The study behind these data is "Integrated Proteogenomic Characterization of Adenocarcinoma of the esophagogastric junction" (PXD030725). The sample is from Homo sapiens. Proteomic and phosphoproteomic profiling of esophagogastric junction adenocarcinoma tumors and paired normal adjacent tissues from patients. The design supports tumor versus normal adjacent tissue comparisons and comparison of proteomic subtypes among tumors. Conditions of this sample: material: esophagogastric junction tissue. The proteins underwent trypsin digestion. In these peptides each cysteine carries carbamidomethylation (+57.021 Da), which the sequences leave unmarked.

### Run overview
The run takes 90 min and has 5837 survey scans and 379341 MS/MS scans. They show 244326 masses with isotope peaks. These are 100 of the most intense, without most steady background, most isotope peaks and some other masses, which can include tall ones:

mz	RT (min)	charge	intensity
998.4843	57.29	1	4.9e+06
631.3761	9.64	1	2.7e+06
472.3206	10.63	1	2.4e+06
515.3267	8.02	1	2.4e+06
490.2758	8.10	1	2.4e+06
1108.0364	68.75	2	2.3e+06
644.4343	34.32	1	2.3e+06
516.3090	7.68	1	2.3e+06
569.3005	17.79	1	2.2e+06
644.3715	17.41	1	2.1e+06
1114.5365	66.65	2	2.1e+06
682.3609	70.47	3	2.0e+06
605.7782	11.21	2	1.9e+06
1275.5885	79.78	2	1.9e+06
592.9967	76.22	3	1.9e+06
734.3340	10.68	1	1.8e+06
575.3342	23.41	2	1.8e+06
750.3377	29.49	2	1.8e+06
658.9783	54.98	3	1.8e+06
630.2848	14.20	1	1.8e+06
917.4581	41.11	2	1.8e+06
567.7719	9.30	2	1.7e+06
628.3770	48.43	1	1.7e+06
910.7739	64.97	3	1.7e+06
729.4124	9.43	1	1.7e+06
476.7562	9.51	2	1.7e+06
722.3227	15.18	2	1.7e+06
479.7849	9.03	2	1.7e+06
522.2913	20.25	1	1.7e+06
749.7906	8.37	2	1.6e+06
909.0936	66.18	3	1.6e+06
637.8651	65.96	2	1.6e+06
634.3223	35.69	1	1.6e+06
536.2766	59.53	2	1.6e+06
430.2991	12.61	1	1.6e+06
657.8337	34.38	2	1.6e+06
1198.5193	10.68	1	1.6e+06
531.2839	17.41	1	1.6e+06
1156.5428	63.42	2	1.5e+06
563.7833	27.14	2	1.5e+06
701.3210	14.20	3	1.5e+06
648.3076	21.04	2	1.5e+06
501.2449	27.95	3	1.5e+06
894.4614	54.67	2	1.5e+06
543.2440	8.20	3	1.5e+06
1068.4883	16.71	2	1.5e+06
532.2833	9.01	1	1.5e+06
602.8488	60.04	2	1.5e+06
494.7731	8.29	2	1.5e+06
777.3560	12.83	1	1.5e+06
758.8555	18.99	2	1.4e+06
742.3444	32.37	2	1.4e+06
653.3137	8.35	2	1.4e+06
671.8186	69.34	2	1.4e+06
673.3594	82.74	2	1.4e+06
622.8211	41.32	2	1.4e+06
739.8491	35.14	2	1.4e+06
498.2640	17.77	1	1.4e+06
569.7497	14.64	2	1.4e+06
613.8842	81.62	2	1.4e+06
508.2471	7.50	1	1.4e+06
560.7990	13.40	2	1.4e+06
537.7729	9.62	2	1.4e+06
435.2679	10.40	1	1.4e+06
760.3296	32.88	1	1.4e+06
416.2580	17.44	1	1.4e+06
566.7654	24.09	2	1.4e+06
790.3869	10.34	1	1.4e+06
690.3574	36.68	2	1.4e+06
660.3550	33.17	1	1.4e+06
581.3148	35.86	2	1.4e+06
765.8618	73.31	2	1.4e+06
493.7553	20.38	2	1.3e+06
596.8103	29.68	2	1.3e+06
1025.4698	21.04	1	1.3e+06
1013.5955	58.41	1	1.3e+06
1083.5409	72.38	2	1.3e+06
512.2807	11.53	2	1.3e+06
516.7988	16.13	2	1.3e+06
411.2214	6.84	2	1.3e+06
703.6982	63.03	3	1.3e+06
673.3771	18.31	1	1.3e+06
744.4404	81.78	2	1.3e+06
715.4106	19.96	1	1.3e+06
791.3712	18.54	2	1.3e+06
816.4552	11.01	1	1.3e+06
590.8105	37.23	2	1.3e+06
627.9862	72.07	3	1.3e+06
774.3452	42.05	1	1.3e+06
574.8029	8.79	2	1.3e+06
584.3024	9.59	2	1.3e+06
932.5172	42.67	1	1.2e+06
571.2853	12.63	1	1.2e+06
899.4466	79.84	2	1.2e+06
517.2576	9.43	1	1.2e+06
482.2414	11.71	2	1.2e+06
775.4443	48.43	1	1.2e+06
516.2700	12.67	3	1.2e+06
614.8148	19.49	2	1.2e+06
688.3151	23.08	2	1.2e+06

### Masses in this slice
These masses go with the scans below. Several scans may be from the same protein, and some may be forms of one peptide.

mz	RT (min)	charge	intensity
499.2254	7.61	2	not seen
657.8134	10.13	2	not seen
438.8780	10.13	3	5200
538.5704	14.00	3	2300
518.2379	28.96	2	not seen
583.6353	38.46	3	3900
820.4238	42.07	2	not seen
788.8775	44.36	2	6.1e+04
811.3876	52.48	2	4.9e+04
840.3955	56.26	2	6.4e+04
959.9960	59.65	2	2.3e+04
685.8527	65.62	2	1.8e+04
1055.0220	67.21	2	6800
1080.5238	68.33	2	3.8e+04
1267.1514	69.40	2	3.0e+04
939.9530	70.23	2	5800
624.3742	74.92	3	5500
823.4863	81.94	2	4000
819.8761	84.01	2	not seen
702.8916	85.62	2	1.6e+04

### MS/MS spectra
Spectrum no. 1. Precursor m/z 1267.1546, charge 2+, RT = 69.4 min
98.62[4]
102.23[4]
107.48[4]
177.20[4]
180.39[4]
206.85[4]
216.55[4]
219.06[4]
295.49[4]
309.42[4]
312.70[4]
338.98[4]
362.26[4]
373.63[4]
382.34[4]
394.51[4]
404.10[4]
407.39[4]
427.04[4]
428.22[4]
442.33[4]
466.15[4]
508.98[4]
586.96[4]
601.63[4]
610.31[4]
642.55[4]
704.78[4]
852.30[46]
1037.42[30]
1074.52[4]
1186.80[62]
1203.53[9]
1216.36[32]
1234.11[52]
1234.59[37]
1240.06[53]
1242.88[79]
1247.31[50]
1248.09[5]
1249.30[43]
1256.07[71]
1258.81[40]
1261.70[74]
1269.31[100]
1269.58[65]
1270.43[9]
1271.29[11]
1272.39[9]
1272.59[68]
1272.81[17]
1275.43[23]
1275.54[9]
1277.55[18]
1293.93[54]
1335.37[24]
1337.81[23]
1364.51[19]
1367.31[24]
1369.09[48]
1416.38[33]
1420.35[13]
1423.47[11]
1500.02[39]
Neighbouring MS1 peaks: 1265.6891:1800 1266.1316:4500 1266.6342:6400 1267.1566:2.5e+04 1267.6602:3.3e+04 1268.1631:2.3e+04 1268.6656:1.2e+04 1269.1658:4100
Labelled peaks: none made
Match: unknown

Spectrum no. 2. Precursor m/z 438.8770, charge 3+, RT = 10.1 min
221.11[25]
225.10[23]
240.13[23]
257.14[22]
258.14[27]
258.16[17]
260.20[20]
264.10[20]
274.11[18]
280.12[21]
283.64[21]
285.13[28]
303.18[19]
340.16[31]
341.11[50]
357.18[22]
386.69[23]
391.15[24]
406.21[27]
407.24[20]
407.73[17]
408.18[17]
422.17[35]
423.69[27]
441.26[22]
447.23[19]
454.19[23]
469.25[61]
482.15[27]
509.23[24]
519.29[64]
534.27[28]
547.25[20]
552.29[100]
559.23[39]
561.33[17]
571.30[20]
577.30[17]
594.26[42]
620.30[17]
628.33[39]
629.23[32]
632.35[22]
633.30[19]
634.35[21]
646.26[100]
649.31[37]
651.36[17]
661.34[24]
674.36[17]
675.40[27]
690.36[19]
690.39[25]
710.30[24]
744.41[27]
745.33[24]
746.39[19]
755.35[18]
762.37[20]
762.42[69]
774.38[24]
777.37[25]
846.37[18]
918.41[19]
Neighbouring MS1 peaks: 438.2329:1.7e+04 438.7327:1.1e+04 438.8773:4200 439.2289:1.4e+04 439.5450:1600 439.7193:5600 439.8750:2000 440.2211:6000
Labelled peaks:
y3 +DCK 422.17
y4 +H 559.23
y4++ 280.12
y5 +S 646.26
y6 +V 745.33
y7 +T 846.37
y7++ 423.69
b2 +HF 285.13
b4 +IA 469.25
b8++ 447.23
y5-NH3 629.23
b5-H2O 552.29
b6-H2O 651.36
a2 257.14
a4 441.26
Match: HFIATVSHDCK
ID confidence: almost certain

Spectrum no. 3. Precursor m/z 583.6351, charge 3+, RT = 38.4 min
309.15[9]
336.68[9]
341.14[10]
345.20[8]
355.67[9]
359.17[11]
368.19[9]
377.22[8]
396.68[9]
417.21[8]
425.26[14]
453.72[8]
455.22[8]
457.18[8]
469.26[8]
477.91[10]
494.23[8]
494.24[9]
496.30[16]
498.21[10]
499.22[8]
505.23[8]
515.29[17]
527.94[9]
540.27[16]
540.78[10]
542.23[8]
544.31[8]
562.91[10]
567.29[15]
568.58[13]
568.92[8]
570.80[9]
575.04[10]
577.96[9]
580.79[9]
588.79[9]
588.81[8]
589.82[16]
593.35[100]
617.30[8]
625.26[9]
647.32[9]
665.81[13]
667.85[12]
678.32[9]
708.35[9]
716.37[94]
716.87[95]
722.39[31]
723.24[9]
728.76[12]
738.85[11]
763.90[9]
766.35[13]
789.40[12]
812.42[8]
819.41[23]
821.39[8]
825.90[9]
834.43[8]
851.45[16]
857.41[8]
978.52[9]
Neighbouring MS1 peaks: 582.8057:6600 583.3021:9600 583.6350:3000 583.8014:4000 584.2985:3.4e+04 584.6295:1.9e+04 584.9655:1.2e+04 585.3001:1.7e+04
Labelled peaks:
y3 +LHR 425.26
y4 +A 496.30
y5 +P 593.35
y6 +E 722.39
y8 +QQ 978.52
y10++ +PT 588.81
y12++ +GT 667.85
y13++ +P 716.37
y13+++ 477.91
precursor-NH3+++ 577.96
int(GFPG) 359.17
int(PTQQ) 455.22
y13++ iso1 716.87
Match: IGFPGTPTQQEPALHR
ID confidence: almost certain

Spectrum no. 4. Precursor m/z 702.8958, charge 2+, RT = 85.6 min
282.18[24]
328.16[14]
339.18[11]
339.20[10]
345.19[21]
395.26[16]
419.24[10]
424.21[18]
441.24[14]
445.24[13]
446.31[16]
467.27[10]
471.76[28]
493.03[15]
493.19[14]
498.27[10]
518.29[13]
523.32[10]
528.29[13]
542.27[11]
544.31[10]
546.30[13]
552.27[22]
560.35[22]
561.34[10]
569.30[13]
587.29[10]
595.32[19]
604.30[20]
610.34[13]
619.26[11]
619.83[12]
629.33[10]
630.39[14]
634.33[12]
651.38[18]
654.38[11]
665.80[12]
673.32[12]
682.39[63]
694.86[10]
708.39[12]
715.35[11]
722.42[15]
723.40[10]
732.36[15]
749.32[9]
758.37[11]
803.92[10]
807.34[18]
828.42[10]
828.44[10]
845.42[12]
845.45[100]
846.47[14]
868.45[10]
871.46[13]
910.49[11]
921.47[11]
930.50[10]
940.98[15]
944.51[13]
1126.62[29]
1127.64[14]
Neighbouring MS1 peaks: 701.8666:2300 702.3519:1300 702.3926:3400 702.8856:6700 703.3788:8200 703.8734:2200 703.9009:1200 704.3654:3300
Labelled peaks:
y5 560.35
y6 +Y 723.40
b4 441.24
b5 +Q 569.30
b6 +L 682.39
b7 +Y 845.45
b10 +PIA 1126.62
b4-NH3 424.21
b5-NH3 552.27
b7-NH3 828.42
int(PIA) 282.18
int(PIAI) 395.26
Match: LQQAQLYPIAIF
ID confidence: more likely than not

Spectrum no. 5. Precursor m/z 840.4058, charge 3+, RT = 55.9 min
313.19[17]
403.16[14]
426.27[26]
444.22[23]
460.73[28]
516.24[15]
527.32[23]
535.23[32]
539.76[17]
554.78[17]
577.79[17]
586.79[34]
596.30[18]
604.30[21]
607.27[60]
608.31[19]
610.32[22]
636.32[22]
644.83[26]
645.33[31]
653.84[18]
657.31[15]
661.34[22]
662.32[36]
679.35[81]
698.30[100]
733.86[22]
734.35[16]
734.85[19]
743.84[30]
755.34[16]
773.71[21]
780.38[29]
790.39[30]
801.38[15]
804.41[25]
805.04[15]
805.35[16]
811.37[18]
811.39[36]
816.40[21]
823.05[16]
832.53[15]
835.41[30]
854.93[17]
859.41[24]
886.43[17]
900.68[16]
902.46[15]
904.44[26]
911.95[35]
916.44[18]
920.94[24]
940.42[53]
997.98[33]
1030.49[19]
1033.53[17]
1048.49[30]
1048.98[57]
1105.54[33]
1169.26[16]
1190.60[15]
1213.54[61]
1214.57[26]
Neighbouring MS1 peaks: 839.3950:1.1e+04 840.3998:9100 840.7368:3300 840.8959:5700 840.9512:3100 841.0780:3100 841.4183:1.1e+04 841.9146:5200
Labelled peaks:
y5 535.23
y6 +Y 698.30
y7 +L 811.39
y8 +E 940.42
y10 +CL 1213.54
y10++ 607.27
y13++ +SSV 743.84
y17++ 920.94
b5 608.31
b6 +A 679.35
b9++ +PGS 460.73
b10 +I 1033.53
b12++ +SS 604.30
b13++ +V 653.84
b14++ +C 733.86
b15++ +L 790.39
b16++ +E 854.93
b6-H2O 661.34
b6-NH3 662.32
b8-NH3 816.40
b9-H2O 902.46
b13-H2O++ 644.83
b13-NH3++ 645.33
b19-H2O++ 1048.49
b19-NH3++ 1048.98
Match: QHTLQAPGSISSVCLELYESDGK
ID confidence: almost certain

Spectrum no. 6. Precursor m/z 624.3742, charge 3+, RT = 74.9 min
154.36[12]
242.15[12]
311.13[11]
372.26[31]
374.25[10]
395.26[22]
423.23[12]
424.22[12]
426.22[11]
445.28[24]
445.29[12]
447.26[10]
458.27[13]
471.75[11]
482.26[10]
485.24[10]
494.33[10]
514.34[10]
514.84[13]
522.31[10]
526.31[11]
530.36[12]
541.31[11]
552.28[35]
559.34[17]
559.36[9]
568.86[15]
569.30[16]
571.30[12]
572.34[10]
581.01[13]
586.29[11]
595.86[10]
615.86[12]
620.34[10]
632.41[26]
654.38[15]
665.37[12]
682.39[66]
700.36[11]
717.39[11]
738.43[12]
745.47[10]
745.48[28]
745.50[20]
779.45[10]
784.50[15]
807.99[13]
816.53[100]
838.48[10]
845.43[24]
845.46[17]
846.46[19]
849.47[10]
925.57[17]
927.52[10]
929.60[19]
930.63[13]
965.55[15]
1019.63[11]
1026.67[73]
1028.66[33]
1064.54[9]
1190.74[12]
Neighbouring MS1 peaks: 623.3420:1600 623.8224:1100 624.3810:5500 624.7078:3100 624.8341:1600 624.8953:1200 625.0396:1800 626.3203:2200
Labelled peaks:
y3 +KPK 372.26
y5 +FI 632.41
y6 +I 745.50
y7 +A 816.53
y8 +I 929.60
y9 +P 1026.67
b2 +LQ 242.15
b5 +QAQ 569.30
b6 +L 682.39
b7 +Y 845.46
b4-H2O 423.23
b4-NH3 424.22
b5-NH3 552.28
b6-NH3 665.37
a5 541.31
int(IFI) 374.25
int(PIAI) 395.26
b7 iso1 846.46
Match: LQQAQLYPIAIFIKPK
ID confidence: almost certain

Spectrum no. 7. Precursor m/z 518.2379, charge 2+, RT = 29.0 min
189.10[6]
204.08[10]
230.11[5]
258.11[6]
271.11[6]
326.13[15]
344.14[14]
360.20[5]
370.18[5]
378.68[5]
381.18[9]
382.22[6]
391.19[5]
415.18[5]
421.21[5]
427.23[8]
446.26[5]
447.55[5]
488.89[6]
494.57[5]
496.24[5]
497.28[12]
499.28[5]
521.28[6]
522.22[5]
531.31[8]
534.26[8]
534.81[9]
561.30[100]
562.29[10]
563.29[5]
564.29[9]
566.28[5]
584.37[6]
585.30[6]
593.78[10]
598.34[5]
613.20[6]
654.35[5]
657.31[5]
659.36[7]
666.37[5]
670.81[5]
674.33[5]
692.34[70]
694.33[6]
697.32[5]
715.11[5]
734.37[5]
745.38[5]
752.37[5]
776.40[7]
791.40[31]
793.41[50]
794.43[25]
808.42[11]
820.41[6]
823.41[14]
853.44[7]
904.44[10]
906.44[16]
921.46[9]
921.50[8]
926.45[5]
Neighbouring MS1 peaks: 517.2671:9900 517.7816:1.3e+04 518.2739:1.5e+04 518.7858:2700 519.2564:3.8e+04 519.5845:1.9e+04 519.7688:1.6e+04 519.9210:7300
Labelled peaks:
y3 +TDR 391.19
y5 +GI 561.30
y6 +M 692.34
y7 +V 791.40
y8 +D 906.44
b3 +EDV 344.14
y6-H2O 674.33
b3-H2O 326.13
Match: EDVMGITDR
ID confidence: almost certain

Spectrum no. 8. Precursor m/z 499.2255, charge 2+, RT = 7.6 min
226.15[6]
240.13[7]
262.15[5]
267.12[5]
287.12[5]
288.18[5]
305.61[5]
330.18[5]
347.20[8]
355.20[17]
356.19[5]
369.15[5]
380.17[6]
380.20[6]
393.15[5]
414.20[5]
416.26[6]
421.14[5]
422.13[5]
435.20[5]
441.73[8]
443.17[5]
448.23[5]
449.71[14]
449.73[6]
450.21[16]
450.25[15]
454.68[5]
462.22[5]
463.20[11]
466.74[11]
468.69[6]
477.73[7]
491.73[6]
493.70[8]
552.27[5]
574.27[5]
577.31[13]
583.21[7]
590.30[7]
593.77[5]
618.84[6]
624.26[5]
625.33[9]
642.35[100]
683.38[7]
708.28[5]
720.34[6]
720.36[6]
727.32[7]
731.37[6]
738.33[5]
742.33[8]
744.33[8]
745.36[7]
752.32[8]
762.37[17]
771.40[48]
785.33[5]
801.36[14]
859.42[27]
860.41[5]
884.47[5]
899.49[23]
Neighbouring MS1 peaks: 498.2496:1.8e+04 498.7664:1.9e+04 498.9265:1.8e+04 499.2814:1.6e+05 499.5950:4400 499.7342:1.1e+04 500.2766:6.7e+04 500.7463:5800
Labelled peaks: none made
Match: no reliable match

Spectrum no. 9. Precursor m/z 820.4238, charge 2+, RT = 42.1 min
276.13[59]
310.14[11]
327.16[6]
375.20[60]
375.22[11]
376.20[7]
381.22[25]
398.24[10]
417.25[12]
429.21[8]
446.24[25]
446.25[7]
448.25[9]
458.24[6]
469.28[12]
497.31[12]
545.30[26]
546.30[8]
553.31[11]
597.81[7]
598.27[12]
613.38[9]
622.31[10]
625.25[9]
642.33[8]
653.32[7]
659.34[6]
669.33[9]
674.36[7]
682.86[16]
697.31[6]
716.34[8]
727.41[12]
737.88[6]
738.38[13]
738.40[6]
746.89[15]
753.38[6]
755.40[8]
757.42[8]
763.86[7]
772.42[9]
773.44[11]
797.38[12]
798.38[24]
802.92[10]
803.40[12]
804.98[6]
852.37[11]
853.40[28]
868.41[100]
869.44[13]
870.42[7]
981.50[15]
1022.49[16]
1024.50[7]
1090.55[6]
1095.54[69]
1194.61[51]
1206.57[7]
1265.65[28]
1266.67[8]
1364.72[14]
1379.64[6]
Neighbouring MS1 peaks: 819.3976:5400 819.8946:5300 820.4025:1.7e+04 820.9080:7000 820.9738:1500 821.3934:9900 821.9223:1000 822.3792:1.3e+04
Labelled peaks:
y3 +HPK 381.22
y5 +TA 553.31
y7 +ED 797.38
y8 +A 868.41
y9 +L 981.50
y10 +N 1095.54
y11 +V 1194.61
y11++ 597.81
y12 +A 1265.65
y13 +V 1364.72
y13++ 682.86
y14++ +Q 746.89
b2 +FQ 276.13
b3 +V 375.20
b4 +A 446.24
b5 +V 545.30
b6 +N 659.34
b7 +L 772.42
y13-NH3++ 674.36
y14-H2O++ 737.88
b4-NH3 429.21
b6-NH3 642.33
b7-NH3 755.40
b13-NH3 1379.64
b14-H2O++ 738.38
int(QVAV) 398.24
Match: FQVAVNLAEDTAHPK
ID confidence: almost certain

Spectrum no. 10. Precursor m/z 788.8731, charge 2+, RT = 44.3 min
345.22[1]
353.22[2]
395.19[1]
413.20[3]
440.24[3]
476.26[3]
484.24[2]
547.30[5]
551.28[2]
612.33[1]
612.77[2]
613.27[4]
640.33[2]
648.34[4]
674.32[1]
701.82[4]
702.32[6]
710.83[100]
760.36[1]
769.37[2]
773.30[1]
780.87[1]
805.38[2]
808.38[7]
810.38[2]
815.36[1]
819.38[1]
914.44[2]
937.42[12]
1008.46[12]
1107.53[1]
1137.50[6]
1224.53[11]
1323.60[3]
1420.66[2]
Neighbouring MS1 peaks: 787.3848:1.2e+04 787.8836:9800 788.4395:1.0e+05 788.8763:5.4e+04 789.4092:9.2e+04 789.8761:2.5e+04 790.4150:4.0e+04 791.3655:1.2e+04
Labelled peaks:
y3 +GLR 345.22
y4 +M 476.26
y5 +A 547.30
y6 +T 648.34
y7 +C 808.38
y8 +E 937.42
y9 +A 1008.46
y10 +E 1137.50
y11 +S 1224.53
y11++ 612.77
y12 +V 1323.60
y13 +P 1420.66
y13++ 710.83
y14++ +V 760.36
b4 353.22
b5 +S 440.24
b7 +EA 640.33
b8 +E 769.37
y13-H2O++ 701.82
y13-NH3++ 702.32
b6-H2O 551.28
a7 612.33
int(PVSE) 413.20
int(PVSEA) 484.24
Match: GVPVSEAECTAMGLR
ID confidence: almost certain

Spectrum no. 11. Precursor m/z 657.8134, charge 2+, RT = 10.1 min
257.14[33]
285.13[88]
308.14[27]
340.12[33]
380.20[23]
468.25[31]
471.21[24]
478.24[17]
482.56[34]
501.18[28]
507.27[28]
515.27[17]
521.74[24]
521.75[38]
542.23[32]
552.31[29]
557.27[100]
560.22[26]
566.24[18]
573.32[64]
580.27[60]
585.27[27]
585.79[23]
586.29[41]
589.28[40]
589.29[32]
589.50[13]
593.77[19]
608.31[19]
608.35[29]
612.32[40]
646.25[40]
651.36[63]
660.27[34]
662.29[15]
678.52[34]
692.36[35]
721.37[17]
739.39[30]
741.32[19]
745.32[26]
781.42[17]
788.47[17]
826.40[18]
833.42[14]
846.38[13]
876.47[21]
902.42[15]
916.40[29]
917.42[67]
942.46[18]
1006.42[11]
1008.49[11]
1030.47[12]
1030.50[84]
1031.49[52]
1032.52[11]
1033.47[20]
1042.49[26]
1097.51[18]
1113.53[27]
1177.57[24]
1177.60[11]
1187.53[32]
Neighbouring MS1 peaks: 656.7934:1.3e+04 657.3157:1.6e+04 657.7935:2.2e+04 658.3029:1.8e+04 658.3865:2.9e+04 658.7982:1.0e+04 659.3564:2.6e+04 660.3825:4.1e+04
The same neutral mass as scan 2, in a different charge state and at about the same time. Shared peaks include that scan's b2, y5, y6 and y7.
Labelled peaks:
y5 646.25
y6 +V 745.32
y7 +T 846.38
y8 +A 917.42
y9 +I 1030.50
y10 +F 1177.57
y10++ 589.29
b2 +HF 285.13
b9 1008.49
y10-H2O++ 580.27
b6-H2O 651.36
a2 257.14
int(SHD) 340.12
Match: HFIATVSHDCK
ID confidence: almost certain

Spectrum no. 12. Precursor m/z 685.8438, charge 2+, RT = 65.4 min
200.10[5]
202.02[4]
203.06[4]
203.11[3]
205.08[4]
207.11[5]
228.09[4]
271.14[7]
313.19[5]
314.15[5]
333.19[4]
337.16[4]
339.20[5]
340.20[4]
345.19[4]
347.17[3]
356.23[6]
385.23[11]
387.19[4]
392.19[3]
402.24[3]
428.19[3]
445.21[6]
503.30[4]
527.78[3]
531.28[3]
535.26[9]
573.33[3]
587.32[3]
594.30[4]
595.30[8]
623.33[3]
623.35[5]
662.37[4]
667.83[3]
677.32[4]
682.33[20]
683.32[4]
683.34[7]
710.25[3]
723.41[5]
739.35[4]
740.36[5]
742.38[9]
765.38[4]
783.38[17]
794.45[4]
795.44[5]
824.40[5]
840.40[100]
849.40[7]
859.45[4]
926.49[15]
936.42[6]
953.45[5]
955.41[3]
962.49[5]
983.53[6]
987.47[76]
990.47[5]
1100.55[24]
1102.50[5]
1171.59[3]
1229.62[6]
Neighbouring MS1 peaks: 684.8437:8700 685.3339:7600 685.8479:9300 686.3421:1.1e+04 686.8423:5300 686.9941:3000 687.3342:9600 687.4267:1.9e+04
Labelled peaks:
y4 535.26
y5 +F 682.33
y6 +T 783.38
y6++ 392.19
y7 +G 840.40
y8 +F 987.47
y9 +L 1100.55
y10 +A 1171.59
b3 +AAG 200.10
b4 +A 271.14
b6 +LF 531.28
y6-H2O 765.38
precursor-NH3++ 677.32
int(AGAL) 313.19
Match: AAGALFGTFSCLR
ID confidence: almost certain

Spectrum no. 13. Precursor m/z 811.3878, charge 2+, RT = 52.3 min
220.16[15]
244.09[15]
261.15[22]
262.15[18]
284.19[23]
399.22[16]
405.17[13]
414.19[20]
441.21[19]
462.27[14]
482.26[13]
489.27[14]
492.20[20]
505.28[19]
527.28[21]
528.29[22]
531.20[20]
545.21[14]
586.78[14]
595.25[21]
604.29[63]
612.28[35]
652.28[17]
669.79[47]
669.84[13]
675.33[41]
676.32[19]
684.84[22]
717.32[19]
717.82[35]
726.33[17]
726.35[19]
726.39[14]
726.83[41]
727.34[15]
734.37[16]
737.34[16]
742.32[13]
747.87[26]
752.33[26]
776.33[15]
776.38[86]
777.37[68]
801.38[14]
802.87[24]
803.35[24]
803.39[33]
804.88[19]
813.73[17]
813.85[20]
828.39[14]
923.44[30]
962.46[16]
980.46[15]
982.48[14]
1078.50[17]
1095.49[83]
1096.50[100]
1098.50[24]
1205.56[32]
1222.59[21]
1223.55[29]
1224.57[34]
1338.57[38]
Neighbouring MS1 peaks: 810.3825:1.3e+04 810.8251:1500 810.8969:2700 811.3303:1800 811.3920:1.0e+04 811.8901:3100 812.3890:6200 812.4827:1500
Labelled peaks:
y2 +NK 261.15
y4 +DI 489.27
y5 +D 604.29
y6 +A 675.33
y7 +T 776.38
y8 +F 923.44
y9 +G 980.46
y10 +N[Deamidated] 1095.49
y11 +Q 1223.55
y11++ 612.28
y12 +D 1338.57
y12++ 669.79
y13++ +L 726.33
b5 527.28
y9-H2O 962.46
y11-H2O 1205.56
y13-H2O++ 717.32
y13-NH3++ 717.82
b8-H2O 828.39
precursor-NH3++ 802.87
int(DQ) 244.09
y10 iso1 1096.50
Match: GLLDQN[Deamidated]GFTADDINK
ID confidence: almost certain

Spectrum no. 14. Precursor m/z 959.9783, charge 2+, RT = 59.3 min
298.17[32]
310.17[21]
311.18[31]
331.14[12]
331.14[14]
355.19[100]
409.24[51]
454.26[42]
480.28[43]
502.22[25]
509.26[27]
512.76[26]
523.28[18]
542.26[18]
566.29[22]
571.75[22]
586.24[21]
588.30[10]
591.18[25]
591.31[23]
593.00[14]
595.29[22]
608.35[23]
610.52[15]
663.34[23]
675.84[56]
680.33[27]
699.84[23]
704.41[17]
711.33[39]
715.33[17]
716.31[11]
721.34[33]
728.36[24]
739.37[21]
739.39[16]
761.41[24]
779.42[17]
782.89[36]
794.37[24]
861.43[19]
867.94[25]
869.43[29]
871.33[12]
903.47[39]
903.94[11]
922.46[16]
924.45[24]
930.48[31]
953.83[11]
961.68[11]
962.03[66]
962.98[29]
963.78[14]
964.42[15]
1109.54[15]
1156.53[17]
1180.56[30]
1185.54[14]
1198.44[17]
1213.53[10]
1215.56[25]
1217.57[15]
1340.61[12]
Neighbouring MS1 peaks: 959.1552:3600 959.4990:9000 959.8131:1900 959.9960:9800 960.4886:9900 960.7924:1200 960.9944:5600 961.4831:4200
Labelled peaks:
y2 +YK 310.17
y3 +V 409.24
y4 +A 480.28
y6 +CV 739.37
y11 1215.56
y14++ +VHL 782.89
y16++ +IG 867.94
y17++ +A 903.47
b3 +[Acetyl]-AAI 298.17
b4 +G 355.19
b5 +V 454.26
b6 +H 591.31
b7 +L 704.41
b8 +G 761.41
b11 +CTS 1109.54
b12 +A 1180.56
b13 +C 1340.61
b14-H2O++ 711.33
int(LGC) 331.14
Match: [Acetyl]-AAIGVHLGCTSACVAVYK
ID confidence: almost certain

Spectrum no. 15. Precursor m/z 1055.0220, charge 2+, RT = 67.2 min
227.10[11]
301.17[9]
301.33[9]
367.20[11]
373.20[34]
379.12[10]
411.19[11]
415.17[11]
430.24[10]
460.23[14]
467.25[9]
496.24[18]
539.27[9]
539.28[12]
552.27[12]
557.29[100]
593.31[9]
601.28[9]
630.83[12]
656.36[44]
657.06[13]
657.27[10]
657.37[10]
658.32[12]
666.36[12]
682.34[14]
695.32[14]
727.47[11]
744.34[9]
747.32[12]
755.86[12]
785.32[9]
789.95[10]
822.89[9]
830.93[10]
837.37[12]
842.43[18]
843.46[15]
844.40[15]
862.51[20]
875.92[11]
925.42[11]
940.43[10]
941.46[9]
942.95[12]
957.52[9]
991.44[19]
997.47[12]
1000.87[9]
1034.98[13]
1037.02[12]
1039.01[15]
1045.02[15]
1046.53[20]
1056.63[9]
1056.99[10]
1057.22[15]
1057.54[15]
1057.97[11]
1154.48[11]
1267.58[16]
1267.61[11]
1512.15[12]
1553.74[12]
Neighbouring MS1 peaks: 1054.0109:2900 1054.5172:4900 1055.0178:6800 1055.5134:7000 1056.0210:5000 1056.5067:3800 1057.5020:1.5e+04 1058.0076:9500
Labelled peaks:
y3 +PEK 373.20
y4 +S 460.23
y5 +P 557.29
y6 +V 656.36
y7 +W 842.43
y16++ 942.95
b4 467.25
b9 991.44
b10 +Y 1154.48
b11 +I 1267.58
y5-H2O 539.28
y13-NH3++ 755.86
b8-NH3 837.37
Match: [Gln->pyro-Glu]-QIIEDQSGHYIWVPSPEK
ID confidence: highly likely

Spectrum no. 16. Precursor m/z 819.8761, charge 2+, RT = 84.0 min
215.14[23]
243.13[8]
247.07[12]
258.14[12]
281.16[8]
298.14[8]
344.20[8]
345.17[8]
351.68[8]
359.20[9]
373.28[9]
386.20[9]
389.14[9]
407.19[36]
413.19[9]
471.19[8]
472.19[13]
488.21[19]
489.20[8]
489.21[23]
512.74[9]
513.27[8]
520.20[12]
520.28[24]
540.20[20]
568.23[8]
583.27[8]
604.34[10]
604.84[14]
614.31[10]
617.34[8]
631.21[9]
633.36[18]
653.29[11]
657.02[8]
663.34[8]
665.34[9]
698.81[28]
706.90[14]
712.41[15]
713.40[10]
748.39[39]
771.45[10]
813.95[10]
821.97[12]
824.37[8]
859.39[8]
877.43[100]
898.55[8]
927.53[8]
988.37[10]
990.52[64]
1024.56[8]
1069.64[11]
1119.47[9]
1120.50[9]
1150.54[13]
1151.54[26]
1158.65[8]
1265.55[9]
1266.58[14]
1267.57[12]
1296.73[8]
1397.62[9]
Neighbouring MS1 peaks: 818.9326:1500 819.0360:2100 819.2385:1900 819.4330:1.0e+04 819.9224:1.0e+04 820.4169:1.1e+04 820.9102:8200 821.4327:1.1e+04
Labelled peaks:
y3 +MEK 407.19
y4 +L 520.28
y5 +L 633.36
y6 +D 748.39
y7 +E 877.43
y8 +I 990.52
y9 +C 1150.54
y10 +D 1265.55
y11++ +M 698.81
b2 +EL 243.13
b4 +MD 489.20
b9 1119.47
y2-H2O 258.14
b4-H2O 471.19
b5-H2O 631.21
b8-H2O 988.37
a2 215.14
int(MD) 247.07
int(DCI) 389.14
Match: ELMDCIEDLLMEK
ID confidence: almost certain

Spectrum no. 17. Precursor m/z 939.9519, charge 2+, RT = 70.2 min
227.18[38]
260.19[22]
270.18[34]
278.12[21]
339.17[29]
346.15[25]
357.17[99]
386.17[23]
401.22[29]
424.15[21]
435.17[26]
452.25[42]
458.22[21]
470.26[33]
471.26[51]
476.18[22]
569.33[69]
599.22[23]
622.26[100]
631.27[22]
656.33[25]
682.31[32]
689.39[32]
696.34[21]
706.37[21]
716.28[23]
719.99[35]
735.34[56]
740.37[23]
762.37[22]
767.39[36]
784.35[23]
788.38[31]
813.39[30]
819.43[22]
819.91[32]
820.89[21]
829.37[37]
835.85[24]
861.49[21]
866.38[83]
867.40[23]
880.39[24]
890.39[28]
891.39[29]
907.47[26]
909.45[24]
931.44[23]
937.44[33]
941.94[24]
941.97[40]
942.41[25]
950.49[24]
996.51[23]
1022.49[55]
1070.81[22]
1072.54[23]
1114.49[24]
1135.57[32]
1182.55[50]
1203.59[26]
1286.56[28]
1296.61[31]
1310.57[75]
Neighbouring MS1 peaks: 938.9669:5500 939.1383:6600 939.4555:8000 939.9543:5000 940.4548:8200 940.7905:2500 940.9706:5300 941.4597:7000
Labelled peaks:
y5 622.26
y6 +I 735.34
y7 +M 866.38
y11 1310.57
b3 +ENL 357.17
b4 +L 470.26
b5 +V 569.33
b7 +ED 813.39
b3-H2O 339.17
b4-H2O 452.25
precursor-NH3++ 931.44
Match: ENLLVEDSLMIECSAR
ID confidence: highly likely

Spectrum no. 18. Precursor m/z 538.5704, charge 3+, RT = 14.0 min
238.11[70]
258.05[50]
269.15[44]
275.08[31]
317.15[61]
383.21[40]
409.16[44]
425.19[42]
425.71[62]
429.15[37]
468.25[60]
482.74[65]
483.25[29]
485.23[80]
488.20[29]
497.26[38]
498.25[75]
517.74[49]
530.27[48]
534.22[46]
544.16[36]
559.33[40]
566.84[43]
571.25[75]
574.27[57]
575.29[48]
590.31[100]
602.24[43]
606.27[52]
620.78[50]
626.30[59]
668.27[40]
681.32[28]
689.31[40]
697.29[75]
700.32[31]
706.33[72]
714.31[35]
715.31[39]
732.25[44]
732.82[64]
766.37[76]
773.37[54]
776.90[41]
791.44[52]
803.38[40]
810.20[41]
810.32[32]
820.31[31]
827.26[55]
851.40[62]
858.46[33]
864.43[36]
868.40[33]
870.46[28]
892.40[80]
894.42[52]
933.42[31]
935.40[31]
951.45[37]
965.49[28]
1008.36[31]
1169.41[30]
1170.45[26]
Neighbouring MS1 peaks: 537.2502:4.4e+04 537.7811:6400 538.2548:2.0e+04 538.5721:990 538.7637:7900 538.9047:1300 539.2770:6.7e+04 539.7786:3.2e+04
Labelled peaks:
y3 +AHR 383.21
y4 +N 497.26
y5 +E 626.30
y6 +F 773.37
y9++ +AHC 571.25
y10++ +V 620.78
y12+++ +NV 485.23
b2 +CN 275.08
b6 681.32
b2-NH3 258.05
Match: CNVVAHCFENAHR
ID confidence: highly likely

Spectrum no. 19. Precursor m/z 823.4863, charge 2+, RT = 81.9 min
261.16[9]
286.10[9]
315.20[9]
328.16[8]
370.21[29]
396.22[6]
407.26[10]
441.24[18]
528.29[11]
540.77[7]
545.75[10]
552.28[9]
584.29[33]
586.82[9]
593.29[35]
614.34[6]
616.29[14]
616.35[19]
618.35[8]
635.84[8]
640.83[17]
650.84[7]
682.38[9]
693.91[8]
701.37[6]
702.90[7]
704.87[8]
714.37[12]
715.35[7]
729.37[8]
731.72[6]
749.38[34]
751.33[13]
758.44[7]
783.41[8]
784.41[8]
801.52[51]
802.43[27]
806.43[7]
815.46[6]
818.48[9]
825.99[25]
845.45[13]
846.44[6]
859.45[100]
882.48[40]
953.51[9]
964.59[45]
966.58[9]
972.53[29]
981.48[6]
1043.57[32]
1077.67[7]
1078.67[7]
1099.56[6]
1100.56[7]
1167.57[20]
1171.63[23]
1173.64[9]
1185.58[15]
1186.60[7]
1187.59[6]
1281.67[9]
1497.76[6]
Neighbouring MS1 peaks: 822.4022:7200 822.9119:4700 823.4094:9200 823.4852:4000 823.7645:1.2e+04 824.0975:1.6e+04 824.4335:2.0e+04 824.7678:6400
Compared with scan 6, the neutral mass is about 225.14 Da lighter. Shared peaks include scan 6's b6 and b7. Shifted by that mass: scan 6's y5 to 407.26 (y3 here), y9 to 801.52 (y7 here).
Labelled peaks:
y3 +FIK 407.26
y7 801.52
y8 +Y 964.59
y9 +L 1077.67
y12++ +QAQ 702.90
b3 +LQQ 370.21
b4 +A 441.24
b6 +QL 682.38
b7 +Y 845.45
y13-NH3++ 758.44
b5-NH3 552.28
y9 iso1 1078.67
Match: LQQAQLYPIAIFIK
ID confidence: almost certain

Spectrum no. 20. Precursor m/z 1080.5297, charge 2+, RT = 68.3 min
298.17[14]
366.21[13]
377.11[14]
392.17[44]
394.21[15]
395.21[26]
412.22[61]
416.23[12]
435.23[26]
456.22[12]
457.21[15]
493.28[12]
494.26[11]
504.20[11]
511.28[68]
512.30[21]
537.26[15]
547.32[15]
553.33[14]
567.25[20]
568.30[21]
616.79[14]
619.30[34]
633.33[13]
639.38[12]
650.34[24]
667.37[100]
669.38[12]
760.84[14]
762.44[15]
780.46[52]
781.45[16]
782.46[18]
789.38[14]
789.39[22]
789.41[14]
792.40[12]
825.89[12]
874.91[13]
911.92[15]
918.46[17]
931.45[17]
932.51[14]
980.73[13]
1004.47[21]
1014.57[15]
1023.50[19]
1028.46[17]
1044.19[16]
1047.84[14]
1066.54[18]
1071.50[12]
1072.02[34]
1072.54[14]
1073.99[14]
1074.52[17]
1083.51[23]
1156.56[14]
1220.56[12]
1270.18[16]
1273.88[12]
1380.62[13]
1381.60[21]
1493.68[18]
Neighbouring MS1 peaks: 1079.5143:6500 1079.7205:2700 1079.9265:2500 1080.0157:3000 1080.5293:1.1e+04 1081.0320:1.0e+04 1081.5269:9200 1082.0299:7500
Labelled peaks:
y3 +GCR 392.17
y5 +NL 619.30
y7 +GL 789.41
y9 +SQ 1004.47
y11 +TD 1220.56
y12 +C 1380.62
y13 +L 1493.68
y16++ +VGV 874.91
y17++ +I 931.45
y19++ +PS 1023.50
b4 412.22
b5 +V 511.28
b6 +G 568.30
b7 +V 667.37
b8 +L 780.46
b11 +CTD 1156.56
b4-H2O 394.21
b5-H2O 493.28
b5-NH3 494.26
b7-NH3 650.34
b8-H2O 762.44
precursor-H2O++ 1071.50
precursor-NH3++ 1072.02
int(CTD) 377.11
int(PSIVGV) 553.33
Match: NPSIVGVLCTDSQGLNLGCR
ID confidence: almost certain

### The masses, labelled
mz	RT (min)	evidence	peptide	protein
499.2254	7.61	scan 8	no label	-
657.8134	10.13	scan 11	HFIATVSHDCK	TOP3B
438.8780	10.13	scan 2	HFIATVSHDCK	TOP3B
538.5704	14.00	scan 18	CNVVAHCFENAHR	TOP3B
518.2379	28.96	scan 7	EDVMGITDR	TRIM4
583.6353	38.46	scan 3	IGFPGTPTQQEPALHR	TRIM4
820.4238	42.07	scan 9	FQVAVNLAEDTAHPK	TRIM4
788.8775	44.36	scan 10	GVPVSEAECTAMGLR	MTARC2 (or a close relative)
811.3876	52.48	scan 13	GLLDQN[Deamidated]GFTADDINK	HSPA14
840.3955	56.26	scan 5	QHTLQAPGSISSVCLELYESDGK	HSPA14
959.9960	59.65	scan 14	[Acetyl]-AAIGVHLGCTSACVAVYK	HSPA14
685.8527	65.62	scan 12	AAGALFGTFSCLR	ROMO1
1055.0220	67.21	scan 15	[Gln->pyro-Glu]-QIIEDQSGHYIWVPSPEK	DLG3
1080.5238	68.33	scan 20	NPSIVGVLCTDSQGLNLGCR	LAMTOR5
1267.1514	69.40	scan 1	no label	-
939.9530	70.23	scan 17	ENLLVEDSLMIECSAR	HSPA14
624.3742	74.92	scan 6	LQQAQLYPIAIFIKPK	DLG3
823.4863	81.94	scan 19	LQQAQLYPIAIFIK	DLG3
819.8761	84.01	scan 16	ELMDCIEDLLMEK	GIMAP2
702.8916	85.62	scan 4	LQQAQLYPIAIF (uncertain)	DLG3, if the peptide is right

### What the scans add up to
- Scans 2, 11 and 18: 2 peptides of DNA topoisomerase 3-beta-1 (TOP3B, O95985). These scans cover residues 415-425 and 751-763 of its 862 residues.
- Scans 3, 7 and 9: 3 peptides of E3 ubiquitin-protein ligase TRIM4 (TRIM4, Q9C037). These scans cover residues 305-319, 399-407 and 430-445 of its 500 residues.
- Scans 5, 13, 14 and 17: 4 peptides of Heat shock 70 kDa protein 14 (HSPA14, Q0VDF9). These scans cover residues 2-19, 317-331, 382-397 and 427-449 of its 509 residues.
- Scans 6, 15 and 19: 3 peptides of Disks large homolog 3 (DLG3, Q92796). These scans cover residues 731-746 and 799-816 of its 817 residues. Scan 4 may belong here too.